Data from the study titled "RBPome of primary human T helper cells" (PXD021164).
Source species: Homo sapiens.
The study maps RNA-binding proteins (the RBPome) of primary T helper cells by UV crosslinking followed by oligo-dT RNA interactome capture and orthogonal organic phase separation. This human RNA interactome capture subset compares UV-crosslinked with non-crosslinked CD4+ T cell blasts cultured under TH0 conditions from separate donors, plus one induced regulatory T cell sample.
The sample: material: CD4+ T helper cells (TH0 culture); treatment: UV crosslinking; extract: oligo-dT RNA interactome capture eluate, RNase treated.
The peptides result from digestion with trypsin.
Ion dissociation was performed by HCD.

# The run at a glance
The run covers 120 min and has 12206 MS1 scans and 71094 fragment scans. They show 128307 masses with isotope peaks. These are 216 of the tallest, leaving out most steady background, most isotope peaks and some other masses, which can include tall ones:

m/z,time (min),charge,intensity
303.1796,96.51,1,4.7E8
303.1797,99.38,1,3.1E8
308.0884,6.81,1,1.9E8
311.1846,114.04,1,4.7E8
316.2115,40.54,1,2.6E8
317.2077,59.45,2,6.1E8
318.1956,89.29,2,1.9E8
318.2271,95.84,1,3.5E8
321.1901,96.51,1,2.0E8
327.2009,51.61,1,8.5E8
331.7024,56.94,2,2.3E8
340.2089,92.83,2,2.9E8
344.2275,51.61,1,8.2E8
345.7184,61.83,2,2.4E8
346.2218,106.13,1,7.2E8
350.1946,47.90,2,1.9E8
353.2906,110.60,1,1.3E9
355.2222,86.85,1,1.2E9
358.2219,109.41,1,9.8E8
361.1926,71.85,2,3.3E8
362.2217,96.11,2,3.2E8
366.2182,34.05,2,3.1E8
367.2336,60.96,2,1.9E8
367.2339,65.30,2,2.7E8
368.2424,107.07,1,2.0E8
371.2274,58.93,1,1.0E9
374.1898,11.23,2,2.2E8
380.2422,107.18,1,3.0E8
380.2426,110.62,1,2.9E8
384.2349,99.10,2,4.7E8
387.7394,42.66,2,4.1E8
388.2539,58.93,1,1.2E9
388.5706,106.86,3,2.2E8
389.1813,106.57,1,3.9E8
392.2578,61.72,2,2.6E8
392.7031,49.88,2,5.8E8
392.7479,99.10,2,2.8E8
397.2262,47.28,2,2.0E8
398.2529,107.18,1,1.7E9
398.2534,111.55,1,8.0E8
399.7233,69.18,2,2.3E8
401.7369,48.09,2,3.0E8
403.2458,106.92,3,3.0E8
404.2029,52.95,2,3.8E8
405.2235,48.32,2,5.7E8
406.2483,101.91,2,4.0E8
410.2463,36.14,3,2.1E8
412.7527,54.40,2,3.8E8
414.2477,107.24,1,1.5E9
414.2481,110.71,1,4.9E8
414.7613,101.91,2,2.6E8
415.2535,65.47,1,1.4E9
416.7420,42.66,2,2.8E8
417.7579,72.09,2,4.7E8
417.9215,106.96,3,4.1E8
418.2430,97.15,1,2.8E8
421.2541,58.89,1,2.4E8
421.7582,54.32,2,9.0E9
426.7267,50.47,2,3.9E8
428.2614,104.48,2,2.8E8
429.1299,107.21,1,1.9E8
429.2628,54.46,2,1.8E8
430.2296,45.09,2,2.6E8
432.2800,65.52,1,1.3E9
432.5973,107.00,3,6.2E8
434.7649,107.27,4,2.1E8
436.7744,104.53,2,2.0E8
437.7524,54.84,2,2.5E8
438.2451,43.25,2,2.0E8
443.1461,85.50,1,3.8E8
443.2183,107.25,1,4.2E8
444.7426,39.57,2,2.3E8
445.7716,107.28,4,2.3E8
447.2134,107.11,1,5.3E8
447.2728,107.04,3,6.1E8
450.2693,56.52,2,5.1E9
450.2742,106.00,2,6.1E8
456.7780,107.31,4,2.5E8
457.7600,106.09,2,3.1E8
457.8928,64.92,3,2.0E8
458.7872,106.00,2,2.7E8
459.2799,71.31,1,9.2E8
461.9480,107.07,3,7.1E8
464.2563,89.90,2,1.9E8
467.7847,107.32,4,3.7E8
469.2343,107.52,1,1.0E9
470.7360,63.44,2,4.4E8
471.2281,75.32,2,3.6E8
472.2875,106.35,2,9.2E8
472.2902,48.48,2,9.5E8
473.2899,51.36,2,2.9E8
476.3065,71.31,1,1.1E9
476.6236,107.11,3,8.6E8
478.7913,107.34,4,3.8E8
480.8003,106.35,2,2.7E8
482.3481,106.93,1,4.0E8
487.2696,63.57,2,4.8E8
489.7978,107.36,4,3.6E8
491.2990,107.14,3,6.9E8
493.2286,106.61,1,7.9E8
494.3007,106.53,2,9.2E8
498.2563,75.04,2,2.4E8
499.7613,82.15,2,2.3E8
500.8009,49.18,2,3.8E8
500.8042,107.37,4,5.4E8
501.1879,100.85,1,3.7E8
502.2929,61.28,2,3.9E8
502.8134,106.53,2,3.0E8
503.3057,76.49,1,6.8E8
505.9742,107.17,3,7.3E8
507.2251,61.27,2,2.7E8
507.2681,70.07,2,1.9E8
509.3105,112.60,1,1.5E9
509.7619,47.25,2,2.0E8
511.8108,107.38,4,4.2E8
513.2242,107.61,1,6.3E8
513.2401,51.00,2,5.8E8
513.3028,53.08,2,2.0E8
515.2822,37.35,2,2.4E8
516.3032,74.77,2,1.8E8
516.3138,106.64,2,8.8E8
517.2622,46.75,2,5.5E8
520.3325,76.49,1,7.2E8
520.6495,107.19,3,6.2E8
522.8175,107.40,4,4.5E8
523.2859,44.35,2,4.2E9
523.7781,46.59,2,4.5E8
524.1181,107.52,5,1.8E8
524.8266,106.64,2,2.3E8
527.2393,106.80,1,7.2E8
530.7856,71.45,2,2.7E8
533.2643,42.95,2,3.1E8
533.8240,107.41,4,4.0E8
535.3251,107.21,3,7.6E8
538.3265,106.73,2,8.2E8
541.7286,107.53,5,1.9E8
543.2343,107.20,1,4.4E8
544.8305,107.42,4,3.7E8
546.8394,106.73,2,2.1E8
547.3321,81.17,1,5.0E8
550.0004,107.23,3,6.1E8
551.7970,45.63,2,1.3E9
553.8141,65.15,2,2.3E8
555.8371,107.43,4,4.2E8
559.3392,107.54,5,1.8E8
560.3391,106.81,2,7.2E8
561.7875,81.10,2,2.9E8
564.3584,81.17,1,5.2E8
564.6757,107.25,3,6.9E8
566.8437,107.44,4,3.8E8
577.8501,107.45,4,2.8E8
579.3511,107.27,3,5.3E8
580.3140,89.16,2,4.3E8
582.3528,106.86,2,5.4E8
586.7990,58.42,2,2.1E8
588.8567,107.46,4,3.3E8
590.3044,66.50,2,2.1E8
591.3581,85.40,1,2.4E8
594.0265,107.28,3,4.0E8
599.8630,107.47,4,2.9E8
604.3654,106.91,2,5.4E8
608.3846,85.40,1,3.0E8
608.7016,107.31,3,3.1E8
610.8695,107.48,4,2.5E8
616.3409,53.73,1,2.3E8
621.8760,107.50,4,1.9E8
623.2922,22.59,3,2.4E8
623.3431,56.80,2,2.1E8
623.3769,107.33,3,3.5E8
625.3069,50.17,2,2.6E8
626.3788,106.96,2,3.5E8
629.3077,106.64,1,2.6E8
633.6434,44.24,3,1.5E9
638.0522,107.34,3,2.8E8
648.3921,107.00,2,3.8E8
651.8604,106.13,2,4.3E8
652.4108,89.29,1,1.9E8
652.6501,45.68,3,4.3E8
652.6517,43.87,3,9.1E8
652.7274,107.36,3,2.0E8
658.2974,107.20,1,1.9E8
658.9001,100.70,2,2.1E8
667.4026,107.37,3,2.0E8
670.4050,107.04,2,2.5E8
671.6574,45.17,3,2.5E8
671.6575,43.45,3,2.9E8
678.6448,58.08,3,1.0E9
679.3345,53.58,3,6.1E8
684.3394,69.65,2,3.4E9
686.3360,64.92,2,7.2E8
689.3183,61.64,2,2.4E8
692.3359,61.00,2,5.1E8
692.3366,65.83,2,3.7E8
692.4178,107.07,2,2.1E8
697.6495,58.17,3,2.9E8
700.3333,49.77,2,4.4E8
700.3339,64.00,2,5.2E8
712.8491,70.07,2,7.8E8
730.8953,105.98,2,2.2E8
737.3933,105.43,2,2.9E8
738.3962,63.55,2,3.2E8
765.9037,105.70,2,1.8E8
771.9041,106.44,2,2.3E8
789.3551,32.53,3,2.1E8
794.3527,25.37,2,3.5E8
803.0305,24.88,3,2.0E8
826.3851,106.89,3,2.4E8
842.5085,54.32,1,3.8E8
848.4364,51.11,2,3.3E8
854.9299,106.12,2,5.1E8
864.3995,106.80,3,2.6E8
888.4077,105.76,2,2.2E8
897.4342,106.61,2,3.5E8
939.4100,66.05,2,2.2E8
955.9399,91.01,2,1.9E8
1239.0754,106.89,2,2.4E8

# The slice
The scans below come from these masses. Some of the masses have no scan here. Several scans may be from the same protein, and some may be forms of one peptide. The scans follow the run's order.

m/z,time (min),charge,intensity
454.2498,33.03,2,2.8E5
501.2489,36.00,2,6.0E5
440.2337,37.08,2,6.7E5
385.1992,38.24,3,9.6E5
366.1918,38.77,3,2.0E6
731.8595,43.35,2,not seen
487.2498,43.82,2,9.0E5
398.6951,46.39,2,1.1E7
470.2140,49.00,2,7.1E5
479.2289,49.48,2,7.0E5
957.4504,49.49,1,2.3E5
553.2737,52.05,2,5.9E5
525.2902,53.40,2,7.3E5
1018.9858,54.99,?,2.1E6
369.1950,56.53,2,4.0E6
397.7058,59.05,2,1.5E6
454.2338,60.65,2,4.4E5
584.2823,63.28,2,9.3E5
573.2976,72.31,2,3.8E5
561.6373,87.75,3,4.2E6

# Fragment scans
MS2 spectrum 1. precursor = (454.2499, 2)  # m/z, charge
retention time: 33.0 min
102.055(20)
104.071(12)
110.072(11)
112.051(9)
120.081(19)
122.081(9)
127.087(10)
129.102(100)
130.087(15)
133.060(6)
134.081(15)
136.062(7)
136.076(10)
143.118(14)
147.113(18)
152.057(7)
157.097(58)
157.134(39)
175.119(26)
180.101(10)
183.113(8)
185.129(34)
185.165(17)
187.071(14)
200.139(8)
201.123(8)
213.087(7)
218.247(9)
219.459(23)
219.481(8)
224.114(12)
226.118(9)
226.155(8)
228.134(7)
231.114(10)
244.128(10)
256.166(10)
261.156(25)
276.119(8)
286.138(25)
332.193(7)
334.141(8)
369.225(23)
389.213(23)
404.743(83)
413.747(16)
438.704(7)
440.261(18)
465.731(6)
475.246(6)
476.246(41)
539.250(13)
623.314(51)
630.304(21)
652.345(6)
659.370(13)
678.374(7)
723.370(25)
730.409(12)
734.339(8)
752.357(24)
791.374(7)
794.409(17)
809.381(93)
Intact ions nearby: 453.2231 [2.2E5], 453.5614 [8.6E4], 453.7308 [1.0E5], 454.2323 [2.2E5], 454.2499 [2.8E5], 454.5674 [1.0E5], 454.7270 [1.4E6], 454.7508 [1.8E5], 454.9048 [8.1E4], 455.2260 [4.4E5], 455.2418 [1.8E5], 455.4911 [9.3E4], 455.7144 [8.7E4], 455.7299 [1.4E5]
Fragment ions:
147.113,y1 +K
539.250,y5
723.370,y7 +AI
794.409,y8 +A
185.129,b2 +IA
256.166,b3 +A
129.102,y1-H2O
130.087,y1-NH3
659.370,y7-CH4SO
730.409,y8-CH4SO
157.134,a2
Proposed peptide: IAAISM(ox)ASK
How sure: 0.90
From: Transcriptional repressor NF-X1 (NFX1, Q12986)

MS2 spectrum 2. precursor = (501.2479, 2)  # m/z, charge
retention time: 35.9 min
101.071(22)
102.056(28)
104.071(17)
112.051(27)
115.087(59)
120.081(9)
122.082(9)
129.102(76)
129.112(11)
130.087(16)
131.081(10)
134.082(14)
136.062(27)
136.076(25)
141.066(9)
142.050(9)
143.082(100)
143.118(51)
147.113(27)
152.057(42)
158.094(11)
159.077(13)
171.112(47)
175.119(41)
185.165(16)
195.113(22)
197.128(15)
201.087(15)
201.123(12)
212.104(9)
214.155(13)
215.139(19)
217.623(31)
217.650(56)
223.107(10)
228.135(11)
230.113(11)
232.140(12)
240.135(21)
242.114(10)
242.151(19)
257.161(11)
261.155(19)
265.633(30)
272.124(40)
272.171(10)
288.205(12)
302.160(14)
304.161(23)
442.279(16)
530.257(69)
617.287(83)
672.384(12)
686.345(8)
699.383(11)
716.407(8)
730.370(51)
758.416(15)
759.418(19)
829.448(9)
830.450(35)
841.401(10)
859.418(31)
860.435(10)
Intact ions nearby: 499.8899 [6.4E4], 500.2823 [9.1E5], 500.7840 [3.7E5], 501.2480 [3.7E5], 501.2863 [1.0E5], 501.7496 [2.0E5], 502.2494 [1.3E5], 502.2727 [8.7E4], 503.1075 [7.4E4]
Fragment ions:
175.119,y1 +R
304.161,y2 +E
530.257,y4 +PE
265.633,y4++
617.287,y5 +S
730.370,y6 +L
859.418,y7 +E
143.082,b2 +AA
272.124,b3 +E
158.094,y1-NH3
841.401,y7-H2O
115.087,a2
102.056,imm. E
129.112,imm. R
Proposed peptide: AAELSPEER
How sure: 0.99
From: RNA-binding E3 ubiquitin-protein ligase MEX3C (MEX3C, Q5U5Q3)

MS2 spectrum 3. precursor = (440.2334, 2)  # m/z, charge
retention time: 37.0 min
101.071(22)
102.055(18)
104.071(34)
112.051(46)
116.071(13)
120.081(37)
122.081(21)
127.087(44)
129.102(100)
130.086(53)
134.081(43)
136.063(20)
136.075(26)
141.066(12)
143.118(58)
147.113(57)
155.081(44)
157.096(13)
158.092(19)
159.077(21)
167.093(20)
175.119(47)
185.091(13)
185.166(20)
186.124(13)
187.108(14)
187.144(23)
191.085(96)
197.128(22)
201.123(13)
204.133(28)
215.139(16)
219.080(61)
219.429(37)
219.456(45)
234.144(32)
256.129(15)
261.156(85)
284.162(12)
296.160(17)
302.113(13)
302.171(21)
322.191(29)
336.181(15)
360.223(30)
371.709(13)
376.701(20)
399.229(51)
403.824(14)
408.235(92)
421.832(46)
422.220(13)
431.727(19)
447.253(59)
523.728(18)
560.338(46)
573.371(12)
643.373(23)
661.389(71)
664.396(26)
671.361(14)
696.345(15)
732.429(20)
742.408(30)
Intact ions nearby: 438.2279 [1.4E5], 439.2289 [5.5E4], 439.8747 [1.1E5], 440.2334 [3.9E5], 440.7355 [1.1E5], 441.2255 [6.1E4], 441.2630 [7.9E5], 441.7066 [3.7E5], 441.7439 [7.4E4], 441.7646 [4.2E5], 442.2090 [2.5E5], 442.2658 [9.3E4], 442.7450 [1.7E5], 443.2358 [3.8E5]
Fragment ions:
147.113,y1 +K
204.133,y2 +G
261.156,y3 +G
360.223,y4 +V
447.253,y5 +S
560.338,y6 +L
661.389,y7 +T
732.429,y8 +A
219.080,b2 +M(ox)A
129.102,y1-H2O
130.086,y1-NH3
186.124,y2-H2O
187.108,y2-NH3
643.373,y7-H2O
322.191,y7-H2O++
155.081,b2-CH4SO
256.129,b3-CH4SO
302.113,b3-H2O
191.085,a2
408.235,parent-CH4SO++
431.727,parent-NH3++
284.162,int. TLS-H2O
302.171,int. TLS
Proposed peptide: M(ox)ATLSVGGK
How sure: 0.99
From: Large ribosomal subunit protein uL3m (MRPL3, P09001)

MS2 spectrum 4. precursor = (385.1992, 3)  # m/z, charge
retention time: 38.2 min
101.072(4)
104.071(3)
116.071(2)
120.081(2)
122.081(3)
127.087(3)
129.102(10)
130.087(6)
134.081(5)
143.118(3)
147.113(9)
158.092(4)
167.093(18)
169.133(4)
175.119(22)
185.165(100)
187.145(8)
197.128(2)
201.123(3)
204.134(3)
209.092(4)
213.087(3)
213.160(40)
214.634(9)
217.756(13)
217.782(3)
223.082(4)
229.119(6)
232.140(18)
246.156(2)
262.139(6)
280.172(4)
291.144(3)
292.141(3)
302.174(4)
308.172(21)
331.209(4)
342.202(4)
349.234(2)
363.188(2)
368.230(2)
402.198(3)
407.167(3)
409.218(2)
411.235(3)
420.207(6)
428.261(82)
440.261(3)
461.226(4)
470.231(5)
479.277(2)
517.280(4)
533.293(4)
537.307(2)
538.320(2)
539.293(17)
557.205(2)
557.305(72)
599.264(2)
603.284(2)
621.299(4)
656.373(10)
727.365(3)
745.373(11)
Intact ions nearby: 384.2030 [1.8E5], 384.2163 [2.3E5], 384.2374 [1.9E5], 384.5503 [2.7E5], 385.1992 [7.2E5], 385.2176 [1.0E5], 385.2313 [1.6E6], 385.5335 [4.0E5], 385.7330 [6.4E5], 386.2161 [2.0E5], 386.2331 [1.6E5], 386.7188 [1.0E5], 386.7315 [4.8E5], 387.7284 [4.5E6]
Fragment ions:
147.113,y1 +K
262.139,y2 +D
363.188,y3 +T
420.207,y4 +G
533.293,y5 +L
745.373,y7 +PD
470.231,y8++ +H(cam)
409.218,b3 +TLH(cam)
621.299,b5 +PD
129.102,y1-H2O
130.087,y1-NH3
402.198,y4-H2O
727.365,y7-H2O
461.226,y8-H2O++
197.128,b2-H2O
603.284,b5-H2O
187.145,a2
Proposed peptide: TLH(cam)PDLGTDK
How sure: 0.40
From: L-lactate dehydrogenase A chain (LDHA, P00338), if the peptide is right

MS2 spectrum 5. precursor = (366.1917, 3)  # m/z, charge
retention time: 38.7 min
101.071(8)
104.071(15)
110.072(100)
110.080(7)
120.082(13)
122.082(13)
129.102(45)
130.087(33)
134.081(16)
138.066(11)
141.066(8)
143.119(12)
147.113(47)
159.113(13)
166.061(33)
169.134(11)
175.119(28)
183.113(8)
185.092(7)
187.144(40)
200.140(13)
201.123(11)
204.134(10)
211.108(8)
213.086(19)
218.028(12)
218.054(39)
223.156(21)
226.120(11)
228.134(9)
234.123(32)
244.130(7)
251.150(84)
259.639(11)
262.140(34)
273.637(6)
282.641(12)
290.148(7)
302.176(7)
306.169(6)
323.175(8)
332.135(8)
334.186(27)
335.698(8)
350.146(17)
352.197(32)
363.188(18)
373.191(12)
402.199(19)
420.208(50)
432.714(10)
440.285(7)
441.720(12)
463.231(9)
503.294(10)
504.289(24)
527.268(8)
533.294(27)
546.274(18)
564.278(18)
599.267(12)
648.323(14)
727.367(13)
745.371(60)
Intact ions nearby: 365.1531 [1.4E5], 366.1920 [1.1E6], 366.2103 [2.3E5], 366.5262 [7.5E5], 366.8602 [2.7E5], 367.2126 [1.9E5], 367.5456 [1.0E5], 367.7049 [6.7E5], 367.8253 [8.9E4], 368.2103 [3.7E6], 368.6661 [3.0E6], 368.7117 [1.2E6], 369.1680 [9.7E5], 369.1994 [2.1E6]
Fragment ions:
147.113,y1 +K
262.140,y2 +D
363.188,y3 +T
420.208,y4 +G
533.294,y5 +L
648.323,y6 +D
745.371,y7 +P
373.191,y7++
441.720,y8++ +H
352.197,b3 +TLH
564.278,b5 +PD
282.641,b5++
129.102,y1-H2O
130.087,y1-NH3
244.130,y2-H2O
402.199,y4-H2O
727.367,y7-H2O
432.714,y8-H2O++
334.186,b3-H2O
546.274,b5-H2O
273.637,b5-H2O++
187.144,a2
185.092,int. PD-CO
213.086,int. PD
223.156,int. LH-CO
251.150,int. LH
350.146,int. HPD
463.231,int. LHPD
599.267,int. PDLGTD
110.072,imm. H
Proposed peptide: TLHPDLGTDK
How sure: 0.99
From: L-lactate dehydrogenase A chain (LDHA, P00338)

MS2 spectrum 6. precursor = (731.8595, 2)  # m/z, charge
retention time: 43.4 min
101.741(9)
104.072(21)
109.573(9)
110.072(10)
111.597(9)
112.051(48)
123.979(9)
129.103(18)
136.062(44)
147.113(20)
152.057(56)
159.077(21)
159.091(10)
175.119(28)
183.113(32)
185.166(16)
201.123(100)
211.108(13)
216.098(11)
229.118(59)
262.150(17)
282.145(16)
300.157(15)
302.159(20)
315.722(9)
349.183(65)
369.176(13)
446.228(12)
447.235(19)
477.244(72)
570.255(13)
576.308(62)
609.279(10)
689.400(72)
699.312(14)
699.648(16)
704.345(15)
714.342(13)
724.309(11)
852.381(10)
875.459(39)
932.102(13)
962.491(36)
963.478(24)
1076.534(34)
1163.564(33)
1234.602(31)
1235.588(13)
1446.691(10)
Fragment ions:
175.119,y1 +R
262.150,y2 +S
349.183,y3 +S
477.244,y4 +Q
576.308,y5 +V
689.400,y6 +L
875.459,y7 +E(cam)
962.491,y8 +S
1076.534,y9 +N
1163.564,y10 +S
1234.602,y11 +A
229.118,b2 +EV
300.157,b3 +A
211.108,b2-H2O
282.145,b3-H2O
369.176,b4-H2O
570.255,b6-H2O
201.123,a2
159.077,int. AS
216.098,int. QS
Proposed peptide: EVASNSE(cam)LVQSSR
How sure: 0.90
From: Keratin, type I cytoskeletal 16 (KRT16, P08779) (or a close relative), a common contaminant

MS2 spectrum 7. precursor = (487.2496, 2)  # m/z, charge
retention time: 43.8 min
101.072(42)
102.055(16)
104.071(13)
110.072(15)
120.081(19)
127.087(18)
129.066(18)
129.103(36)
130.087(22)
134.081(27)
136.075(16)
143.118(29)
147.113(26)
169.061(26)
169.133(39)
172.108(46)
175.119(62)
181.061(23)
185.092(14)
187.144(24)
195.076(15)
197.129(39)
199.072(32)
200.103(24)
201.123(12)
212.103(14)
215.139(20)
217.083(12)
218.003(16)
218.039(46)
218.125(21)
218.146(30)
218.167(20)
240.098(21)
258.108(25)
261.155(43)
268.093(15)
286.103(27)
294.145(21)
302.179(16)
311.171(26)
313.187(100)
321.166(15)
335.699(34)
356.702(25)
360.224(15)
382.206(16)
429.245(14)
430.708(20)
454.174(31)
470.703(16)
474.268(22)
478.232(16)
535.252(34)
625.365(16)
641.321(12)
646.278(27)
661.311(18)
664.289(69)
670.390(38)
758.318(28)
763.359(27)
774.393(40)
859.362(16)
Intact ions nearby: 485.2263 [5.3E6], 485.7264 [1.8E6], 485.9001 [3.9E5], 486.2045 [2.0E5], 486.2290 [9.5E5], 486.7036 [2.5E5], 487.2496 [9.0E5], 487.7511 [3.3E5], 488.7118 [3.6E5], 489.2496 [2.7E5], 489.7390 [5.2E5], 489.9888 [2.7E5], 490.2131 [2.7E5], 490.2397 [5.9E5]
Fragment ions:
175.119,y1 +R
661.311,y5
774.393,y6 +L
129.066,b1 +(cam)-A
200.103,b2 +A
313.187,b3 +L
101.072,a1
172.108,a2
102.055,imm. E
Proposed peptide: (cam)-AALEEVER
How sure: 0.75
Runners-up: QALEDLER 0.05
The fragments do not clearly separate these candidates.
From: Plectin (PLEC, Q15149), if the peptide is right

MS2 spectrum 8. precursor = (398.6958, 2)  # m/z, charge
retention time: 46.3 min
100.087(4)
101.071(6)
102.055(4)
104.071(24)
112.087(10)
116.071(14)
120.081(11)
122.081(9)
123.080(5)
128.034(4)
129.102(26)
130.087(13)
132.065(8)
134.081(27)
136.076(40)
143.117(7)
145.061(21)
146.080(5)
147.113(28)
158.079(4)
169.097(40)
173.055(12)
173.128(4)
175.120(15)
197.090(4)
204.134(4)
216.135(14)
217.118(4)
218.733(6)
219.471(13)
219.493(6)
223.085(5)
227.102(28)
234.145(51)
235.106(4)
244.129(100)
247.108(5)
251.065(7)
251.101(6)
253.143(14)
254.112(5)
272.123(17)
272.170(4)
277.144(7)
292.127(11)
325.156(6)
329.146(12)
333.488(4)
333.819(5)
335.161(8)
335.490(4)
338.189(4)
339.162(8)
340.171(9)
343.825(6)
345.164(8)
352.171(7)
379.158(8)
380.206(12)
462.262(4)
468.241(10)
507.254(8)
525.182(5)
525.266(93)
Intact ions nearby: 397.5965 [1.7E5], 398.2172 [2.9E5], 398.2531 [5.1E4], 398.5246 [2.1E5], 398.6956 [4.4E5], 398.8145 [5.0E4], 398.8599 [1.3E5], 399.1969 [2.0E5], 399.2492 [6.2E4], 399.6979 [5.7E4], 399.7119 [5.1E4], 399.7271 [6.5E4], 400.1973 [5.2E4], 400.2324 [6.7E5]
Fragment ions:
147.113,y1 +K
234.145,y2 +S
468.241,y4 +AY
525.266,y5 +G
173.055,b1 +(cam)-D
272.123,b2 +V
329.146,b3 +G
129.102,y1-H2O
130.087,y1-NH3
216.135,y2-H2O
217.118,y2-NH3
507.254,y5-H2O
254.112,b2-H2O
145.061,a1
244.129,a2
235.106,int. AY
251.101,int. YS
292.127,int. GAY
379.158,int. GAYS
136.076,imm. Y
Proposed peptide: (cam)-DVGAYSK
How sure: 0.65
Runners-up: D(cam)VGAYSK 0.20
The fragments leave the site open.
From: Plectin (PLEC, Q15149)

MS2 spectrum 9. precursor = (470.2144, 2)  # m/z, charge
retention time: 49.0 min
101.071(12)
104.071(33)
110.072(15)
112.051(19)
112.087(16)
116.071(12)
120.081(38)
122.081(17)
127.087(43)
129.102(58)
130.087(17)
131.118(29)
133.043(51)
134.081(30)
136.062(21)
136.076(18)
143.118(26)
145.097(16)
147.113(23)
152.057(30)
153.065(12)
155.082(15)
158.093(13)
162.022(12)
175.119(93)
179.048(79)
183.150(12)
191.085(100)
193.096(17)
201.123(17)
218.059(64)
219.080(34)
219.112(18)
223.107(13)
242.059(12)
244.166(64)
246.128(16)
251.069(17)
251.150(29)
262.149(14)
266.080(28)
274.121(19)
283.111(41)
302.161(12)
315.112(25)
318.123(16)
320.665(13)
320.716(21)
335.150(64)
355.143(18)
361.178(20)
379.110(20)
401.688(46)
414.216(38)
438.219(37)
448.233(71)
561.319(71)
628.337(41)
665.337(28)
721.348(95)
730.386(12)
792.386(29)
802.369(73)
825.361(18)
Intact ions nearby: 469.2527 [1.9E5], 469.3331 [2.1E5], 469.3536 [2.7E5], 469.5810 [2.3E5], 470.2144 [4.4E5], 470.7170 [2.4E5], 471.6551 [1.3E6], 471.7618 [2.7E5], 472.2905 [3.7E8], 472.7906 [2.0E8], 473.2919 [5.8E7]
Fragment ions:
175.119,y1 +R
335.150,y2 +C(cam)
448.233,y3 +L
561.319,y4 +L
721.348,y5 +C(cam)
361.178,y5++
792.386,y6 +A
219.080,b2 +M(ox)A
379.110,b3 +C(cam)
158.093,y1-NH3
318.123,y2-NH3
155.082,b2-CH4SO
315.112,b3-CH4SO
191.085,a2
112.087,imm. R-NH3
133.043,imm. C(cam)
Proposed peptide: M(ox)AC(cam)LLC(cam)R
How sure: 0.99
From: RNA-binding protein 5 (RBM5, P52756)

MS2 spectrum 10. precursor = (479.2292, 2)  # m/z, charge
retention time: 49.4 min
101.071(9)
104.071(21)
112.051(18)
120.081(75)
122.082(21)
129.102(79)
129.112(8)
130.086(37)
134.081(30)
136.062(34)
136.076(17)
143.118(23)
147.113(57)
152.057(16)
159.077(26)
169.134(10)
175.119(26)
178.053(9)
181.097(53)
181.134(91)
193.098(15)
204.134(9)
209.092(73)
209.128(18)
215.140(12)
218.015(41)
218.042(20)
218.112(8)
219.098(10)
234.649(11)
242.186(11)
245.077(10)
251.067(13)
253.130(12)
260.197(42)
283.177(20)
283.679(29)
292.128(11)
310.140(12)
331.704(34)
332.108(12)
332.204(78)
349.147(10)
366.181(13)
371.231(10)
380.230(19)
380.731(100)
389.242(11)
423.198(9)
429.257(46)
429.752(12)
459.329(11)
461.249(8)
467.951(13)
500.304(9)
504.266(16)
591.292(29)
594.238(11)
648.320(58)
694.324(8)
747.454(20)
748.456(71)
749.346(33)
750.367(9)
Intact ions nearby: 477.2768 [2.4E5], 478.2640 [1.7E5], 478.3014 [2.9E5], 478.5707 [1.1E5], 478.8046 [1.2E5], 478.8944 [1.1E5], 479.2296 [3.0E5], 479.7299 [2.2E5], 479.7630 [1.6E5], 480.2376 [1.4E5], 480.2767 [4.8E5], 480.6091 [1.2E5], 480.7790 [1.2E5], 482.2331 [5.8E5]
Fragment ions:
147.113,y1 +K
260.197,y2 +L
389.242,y3 +E
504.266,y4 +D
591.292,y5 +S
648.320,y6 +G
209.092,b2 +(pyro)-QP
310.140,b3 +T
129.102,y1-H2O
130.086,y1-NH3
242.186,y2-H2O
371.231,y3-H2O
366.181,y7-H2O++
292.128,b3-H2O
349.147,b4-H2O
181.097,a2
332.108,int. SDE
101.071,imm. Q
Proposed peptide: (pyro)-QPTGSDELK
How sure: 0.99
From: Trinucleotide repeat-containing gene 6B protein (TNRC6B, Q9UPQ9)

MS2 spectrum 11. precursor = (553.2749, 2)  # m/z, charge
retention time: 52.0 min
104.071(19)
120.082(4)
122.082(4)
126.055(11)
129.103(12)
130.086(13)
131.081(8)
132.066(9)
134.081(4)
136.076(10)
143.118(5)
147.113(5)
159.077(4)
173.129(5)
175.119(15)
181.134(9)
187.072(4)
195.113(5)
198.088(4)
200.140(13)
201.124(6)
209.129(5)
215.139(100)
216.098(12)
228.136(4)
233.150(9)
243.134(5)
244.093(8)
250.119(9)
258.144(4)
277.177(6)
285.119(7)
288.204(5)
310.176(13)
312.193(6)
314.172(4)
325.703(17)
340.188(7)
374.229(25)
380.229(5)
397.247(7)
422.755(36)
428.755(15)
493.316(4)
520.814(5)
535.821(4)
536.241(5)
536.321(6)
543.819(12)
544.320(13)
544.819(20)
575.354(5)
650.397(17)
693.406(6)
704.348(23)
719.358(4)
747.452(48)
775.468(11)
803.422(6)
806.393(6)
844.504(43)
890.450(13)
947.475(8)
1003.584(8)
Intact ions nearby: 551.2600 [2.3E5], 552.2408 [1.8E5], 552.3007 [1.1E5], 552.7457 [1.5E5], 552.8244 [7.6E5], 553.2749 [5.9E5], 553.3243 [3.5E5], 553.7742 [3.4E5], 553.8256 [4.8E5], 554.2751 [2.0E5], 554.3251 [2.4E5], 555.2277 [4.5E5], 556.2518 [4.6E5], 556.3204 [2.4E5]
Fragment ions:
175.119,y1 +R
704.348,y7
803.422,y8 +V
890.450,y9 +S
947.475,y10 +G
159.077,b1 +(cam)-T
216.098,b2 +G
198.088,b2-H2O
285.119,b3-H2O
131.081,a1
Proposed peptide: (cam)-TGSVGSWGAAR
How sure: 0.35
From: Trinucleotide repeat-containing gene 6B protein (TNRC6B, Q9UPQ9), if the peptide is right

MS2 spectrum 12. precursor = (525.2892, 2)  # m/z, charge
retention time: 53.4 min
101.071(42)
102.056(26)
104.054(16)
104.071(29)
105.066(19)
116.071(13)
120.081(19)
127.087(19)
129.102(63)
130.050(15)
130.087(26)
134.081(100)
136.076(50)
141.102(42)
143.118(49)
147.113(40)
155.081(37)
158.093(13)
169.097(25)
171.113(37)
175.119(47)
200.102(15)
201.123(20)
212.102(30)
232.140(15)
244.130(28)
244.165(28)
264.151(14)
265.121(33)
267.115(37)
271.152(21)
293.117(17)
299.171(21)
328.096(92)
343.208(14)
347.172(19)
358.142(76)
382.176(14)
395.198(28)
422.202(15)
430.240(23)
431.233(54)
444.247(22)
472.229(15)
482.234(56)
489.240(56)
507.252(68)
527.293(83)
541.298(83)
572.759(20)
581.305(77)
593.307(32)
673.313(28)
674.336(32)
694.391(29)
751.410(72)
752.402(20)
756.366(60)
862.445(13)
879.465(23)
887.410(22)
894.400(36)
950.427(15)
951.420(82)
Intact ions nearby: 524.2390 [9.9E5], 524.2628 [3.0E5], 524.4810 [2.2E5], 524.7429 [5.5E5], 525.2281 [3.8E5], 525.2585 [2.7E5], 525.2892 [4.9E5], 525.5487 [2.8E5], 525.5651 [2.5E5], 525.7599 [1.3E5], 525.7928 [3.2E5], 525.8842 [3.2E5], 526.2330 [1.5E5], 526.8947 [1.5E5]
Fragment ions:
175.119,y1 +R
232.140,y2 +G
395.198,y3 +Y
482.234,y4 +S
581.305,y5 +V
694.391,y6 +I
751.410,y7 +G
879.465,y8 +Q
171.113,b2 +VA
299.171,b3 +Q
158.093,y1-NH3
862.445,y8-NH3
431.233,y8-H2O++
143.118,a2
101.071,imm. Q
136.076,imm. Y
Proposed peptide: VAQGIVSYGR
How sure: 0.99
From: Chymase (CMA1, P23946) (or a close relative)

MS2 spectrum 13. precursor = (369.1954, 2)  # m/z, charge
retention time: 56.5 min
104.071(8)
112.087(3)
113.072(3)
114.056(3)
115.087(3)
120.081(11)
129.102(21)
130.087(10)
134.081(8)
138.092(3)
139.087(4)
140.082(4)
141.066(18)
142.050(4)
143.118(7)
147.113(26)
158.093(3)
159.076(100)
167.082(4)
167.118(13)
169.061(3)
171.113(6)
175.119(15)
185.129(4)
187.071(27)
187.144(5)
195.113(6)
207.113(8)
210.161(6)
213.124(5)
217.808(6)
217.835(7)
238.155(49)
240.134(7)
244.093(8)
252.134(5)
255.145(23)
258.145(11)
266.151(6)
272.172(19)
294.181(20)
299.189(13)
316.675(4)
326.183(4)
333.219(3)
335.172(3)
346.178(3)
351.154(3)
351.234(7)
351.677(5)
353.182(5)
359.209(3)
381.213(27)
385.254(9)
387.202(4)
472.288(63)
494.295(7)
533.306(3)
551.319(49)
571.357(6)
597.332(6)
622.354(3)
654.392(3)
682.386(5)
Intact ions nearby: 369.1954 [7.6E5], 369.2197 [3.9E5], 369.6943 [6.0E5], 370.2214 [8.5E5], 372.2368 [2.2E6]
Fragment ions:
147.113,y1 +K
294.181,y2 +F
381.213,y3 +S
494.295,y4 +L
551.319,y5 +G
622.354,y6 +A
187.071,b2 +DA
244.093,b3 +G
129.102,y1-H2O
130.087,y1-NH3
533.306,y5-H2O
169.061,b2-H2O
159.076,a2
240.134,int. GLS-H2O
258.145,int. GLS
120.081,imm. F
Proposed peptide: DAGLSFK
How sure: 0.99
From: Pre-mRNA-splicing factor RBM22 (RBM22, Q9NW64)

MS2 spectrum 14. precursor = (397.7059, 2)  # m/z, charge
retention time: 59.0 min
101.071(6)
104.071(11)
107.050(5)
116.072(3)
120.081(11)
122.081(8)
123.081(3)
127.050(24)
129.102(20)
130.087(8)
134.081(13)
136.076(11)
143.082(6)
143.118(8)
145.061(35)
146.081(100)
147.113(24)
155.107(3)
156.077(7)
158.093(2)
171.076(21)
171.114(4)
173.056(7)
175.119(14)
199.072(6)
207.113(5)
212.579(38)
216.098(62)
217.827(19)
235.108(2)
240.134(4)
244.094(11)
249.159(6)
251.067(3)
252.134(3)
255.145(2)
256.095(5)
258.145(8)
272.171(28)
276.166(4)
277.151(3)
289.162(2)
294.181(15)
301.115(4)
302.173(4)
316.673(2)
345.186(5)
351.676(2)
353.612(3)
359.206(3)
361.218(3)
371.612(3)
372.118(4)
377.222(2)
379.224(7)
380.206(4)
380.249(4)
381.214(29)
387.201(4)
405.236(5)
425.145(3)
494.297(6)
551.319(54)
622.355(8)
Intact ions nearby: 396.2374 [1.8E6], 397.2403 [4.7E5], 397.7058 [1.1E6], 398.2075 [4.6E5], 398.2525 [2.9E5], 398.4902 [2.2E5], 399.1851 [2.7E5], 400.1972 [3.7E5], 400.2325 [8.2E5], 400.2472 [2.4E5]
Against scan 13, this peptide measures about 57.02 Da heavier. The peaks in common include scan 13's y1, y2, y3, y4, y5 and y6. Moved by the same mass: scan 13's b2 to 244.094, b3 to 301.115.
Fragment ions:
147.113,y1 +K
294.181,y2 +F
381.214,y3 +S
494.297,y4 +L
551.319,y5 +G
276.166,y5++
622.355,y6 +A
173.056,b1 +(cam)-D
244.094,b2 +A
301.115,b3 +G
129.102,y1-H2O
130.087,y1-NH3
277.151,y2-NH3
145.061,a1
216.098,a2
240.134,int. GLS-H2O
258.145,int. GLS
120.081,imm. F
Proposed peptide: (cam)-DAGLSFK
How sure: 0.70
Runners-up: D(cam)AGLSFK 0.20
The fragments leave the site open.
From: Pre-mRNA-splicing factor RBM22 (RBM22, Q9NW64)

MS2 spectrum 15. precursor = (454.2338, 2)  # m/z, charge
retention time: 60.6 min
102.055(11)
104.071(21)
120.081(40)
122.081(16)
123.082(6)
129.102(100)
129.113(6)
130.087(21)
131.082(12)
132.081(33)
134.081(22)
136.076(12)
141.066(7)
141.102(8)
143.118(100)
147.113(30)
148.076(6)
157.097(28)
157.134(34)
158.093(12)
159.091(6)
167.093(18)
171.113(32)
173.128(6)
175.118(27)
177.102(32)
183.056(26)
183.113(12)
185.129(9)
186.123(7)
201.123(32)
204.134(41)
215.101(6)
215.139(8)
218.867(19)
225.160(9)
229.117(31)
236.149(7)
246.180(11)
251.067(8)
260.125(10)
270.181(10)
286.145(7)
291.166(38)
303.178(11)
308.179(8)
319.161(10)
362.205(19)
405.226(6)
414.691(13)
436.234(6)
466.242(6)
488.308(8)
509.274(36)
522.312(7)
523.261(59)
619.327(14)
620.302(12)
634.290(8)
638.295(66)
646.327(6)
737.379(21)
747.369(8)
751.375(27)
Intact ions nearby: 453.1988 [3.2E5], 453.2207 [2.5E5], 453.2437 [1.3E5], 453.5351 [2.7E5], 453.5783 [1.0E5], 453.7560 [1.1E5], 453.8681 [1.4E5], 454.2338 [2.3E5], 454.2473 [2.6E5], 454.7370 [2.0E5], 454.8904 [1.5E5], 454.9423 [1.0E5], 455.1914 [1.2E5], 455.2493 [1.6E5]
Fragment ions:
175.118,y1 +R
303.178,y3 +GA
466.242,y4 +Y
523.261,y5 +G
638.295,y6 +D
751.375,y7 +L
157.097,b2 +GV
270.181,b3 +L
158.093,y1-NH3
129.102,a2
129.113,imm. R
136.076,imm. Y
Proposed peptide: GVLDGYGAR
How sure: 0.99
From: Transcriptional repressor NF-X1 (NFX1, Q12986)

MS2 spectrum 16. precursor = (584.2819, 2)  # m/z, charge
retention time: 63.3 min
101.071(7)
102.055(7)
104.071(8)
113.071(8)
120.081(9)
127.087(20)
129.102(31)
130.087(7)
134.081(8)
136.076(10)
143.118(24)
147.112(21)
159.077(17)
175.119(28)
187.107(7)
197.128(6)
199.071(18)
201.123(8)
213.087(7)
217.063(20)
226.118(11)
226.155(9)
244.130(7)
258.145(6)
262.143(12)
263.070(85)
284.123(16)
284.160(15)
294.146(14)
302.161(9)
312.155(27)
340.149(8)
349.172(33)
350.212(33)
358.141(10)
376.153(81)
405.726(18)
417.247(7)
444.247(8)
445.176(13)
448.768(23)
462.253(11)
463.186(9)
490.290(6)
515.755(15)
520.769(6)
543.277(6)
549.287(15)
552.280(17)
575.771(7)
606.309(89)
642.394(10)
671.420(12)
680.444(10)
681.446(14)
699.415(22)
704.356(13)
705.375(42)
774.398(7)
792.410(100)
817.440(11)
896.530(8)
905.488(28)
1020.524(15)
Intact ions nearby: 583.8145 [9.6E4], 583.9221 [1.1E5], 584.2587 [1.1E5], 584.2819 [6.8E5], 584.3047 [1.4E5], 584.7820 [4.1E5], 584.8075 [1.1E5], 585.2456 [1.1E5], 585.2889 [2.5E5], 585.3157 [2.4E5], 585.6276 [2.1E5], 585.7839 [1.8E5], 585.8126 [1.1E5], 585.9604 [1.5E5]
Fragment ions:
147.112,y1 +K
262.143,y2 +D
349.172,y3 +S
462.253,y4 +L
549.287,y5 +S
606.309,y6 +G
705.375,y7 +V
792.410,y8 +S
905.488,y9 +L
1020.524,y10 +D
263.070,b2 +M(ox)D
376.153,b3 +L
463.186,b4 +S
129.102,y1-H2O
130.087,y1-NH3
244.130,y2-H2O
444.247,y4-H2O
774.398,y8-H2O
199.071,b2-CH4SO
312.155,b3-CH4SO
358.141,b3-H2O
445.176,b4-H2O
552.280,parent-CH4SO++
575.771,parent-NH3++
187.107,int. SV
201.123,int. LS
258.145,int. GSL
Proposed peptide: M(ox)DLSVGSLSDK
How sure: 0.99
From: Trinucleotide repeat-containing gene 6B protein (TNRC6B, Q9UPQ9)

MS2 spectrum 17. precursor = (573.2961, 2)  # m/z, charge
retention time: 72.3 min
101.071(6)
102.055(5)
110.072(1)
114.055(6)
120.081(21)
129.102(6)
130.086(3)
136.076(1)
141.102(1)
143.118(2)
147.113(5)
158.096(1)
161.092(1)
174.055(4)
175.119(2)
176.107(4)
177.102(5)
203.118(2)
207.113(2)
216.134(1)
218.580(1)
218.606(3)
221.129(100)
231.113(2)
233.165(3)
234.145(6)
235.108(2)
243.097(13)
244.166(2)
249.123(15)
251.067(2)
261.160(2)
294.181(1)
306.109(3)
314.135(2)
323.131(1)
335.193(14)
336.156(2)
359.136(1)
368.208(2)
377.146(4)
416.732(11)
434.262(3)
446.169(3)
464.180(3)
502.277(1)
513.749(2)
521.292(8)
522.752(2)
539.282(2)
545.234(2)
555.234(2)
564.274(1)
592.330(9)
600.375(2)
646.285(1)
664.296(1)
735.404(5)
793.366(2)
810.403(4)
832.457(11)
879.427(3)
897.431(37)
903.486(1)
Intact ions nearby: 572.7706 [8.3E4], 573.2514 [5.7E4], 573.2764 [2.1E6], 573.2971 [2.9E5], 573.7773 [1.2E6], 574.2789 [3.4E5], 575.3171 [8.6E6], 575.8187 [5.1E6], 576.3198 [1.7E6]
Fragment ions:
147.113,y1 +K
294.181,y2 +F
539.282,y5 +SGT
735.404,y7 +PV
368.208,y7++
832.457,y8 +P
416.732,y8++
903.486,y9 +A
114.055,b1 +(ac)-A
243.097,b2 +E
314.135,b3 +A
129.102,y1-H2O
130.086,y1-NH3
102.055,imm. E
120.081,imm. F
Proposed peptide: (ac)-AEAPPVSGTFK
How sure: 0.99
From: Transcriptional repressor NF-X1 (NFX1, Q12986)

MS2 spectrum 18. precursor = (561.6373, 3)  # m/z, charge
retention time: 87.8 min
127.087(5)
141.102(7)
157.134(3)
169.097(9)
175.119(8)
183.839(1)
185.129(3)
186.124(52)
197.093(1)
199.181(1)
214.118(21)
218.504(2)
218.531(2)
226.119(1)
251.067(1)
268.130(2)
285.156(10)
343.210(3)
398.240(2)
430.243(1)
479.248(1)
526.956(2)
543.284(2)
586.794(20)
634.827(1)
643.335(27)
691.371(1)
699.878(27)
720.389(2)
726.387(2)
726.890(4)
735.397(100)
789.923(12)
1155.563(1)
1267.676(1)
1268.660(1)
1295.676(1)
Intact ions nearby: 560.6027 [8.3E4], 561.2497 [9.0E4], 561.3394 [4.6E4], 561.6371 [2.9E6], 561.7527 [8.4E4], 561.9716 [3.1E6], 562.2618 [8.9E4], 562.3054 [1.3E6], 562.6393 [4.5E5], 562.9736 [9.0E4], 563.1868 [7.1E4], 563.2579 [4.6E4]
Fragment ions: no ion series assigned
Proposed peptide: no peptide assigned

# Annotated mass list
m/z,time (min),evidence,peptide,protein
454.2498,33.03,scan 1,IAAISM(ox)ASK,NFX1
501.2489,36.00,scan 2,AAELSPEER,MEX3C
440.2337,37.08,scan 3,M(ox)ATLSVGGK,MRPL3
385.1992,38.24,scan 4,TLH(cam)PDLGTDK (only a guess),"LDHA, if the peptide is right"
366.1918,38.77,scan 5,TLHPDLGTDK,LDHA
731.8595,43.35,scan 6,EVASNSE(cam)LVQSSR,"KRT16 (or a close relative), a contaminant"
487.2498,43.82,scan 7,(cam)-AALEEVER (uncertain),"PLEC, if the peptide is right"
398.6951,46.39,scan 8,(cam)-DVGAYSK (site uncertain),PLEC
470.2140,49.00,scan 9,M(ox)AC(cam)LLC(cam)R,RBM5
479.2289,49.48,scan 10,(pyro)-QPTGSDELK,TNRC6B
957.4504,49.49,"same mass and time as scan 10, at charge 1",(pyro)-QPTGSDELK,TNRC6B
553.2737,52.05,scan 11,(cam)-TGSVGSWGAAR (only a guess),"TNRC6B, if the peptide is right"
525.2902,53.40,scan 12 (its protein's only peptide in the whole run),VAQGIVSYGR,CMA1 (or a close relative) (rests on one peptide)
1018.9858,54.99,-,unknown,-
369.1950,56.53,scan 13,DAGLSFK,RBM22
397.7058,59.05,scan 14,(cam)-DAGLSFK (site uncertain),RBM22
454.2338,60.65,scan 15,GVLDGYGAR,NFX1
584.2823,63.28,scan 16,M(ox)DLSVGSLSDK,TNRC6B
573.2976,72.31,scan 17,(ac)-AEAPPVSGTFK,NFX1
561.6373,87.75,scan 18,unknown,-

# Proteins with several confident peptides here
- Scans 1, 15 and 17: 3 peptides of Transcriptional repressor NF-X1 (NFX1, Q12986). These scans cover residues 2-12, 226-234 and 911-919 of its 1120 residues.
- Scans 10 and 16: 2 peptides of Trinucleotide repeat-containing gene 6B protein (TNRC6B, Q9UPQ9). These scans cover residues 513-521 and 1083-1093 of its 1833 residues. Scan 11 may belong here too.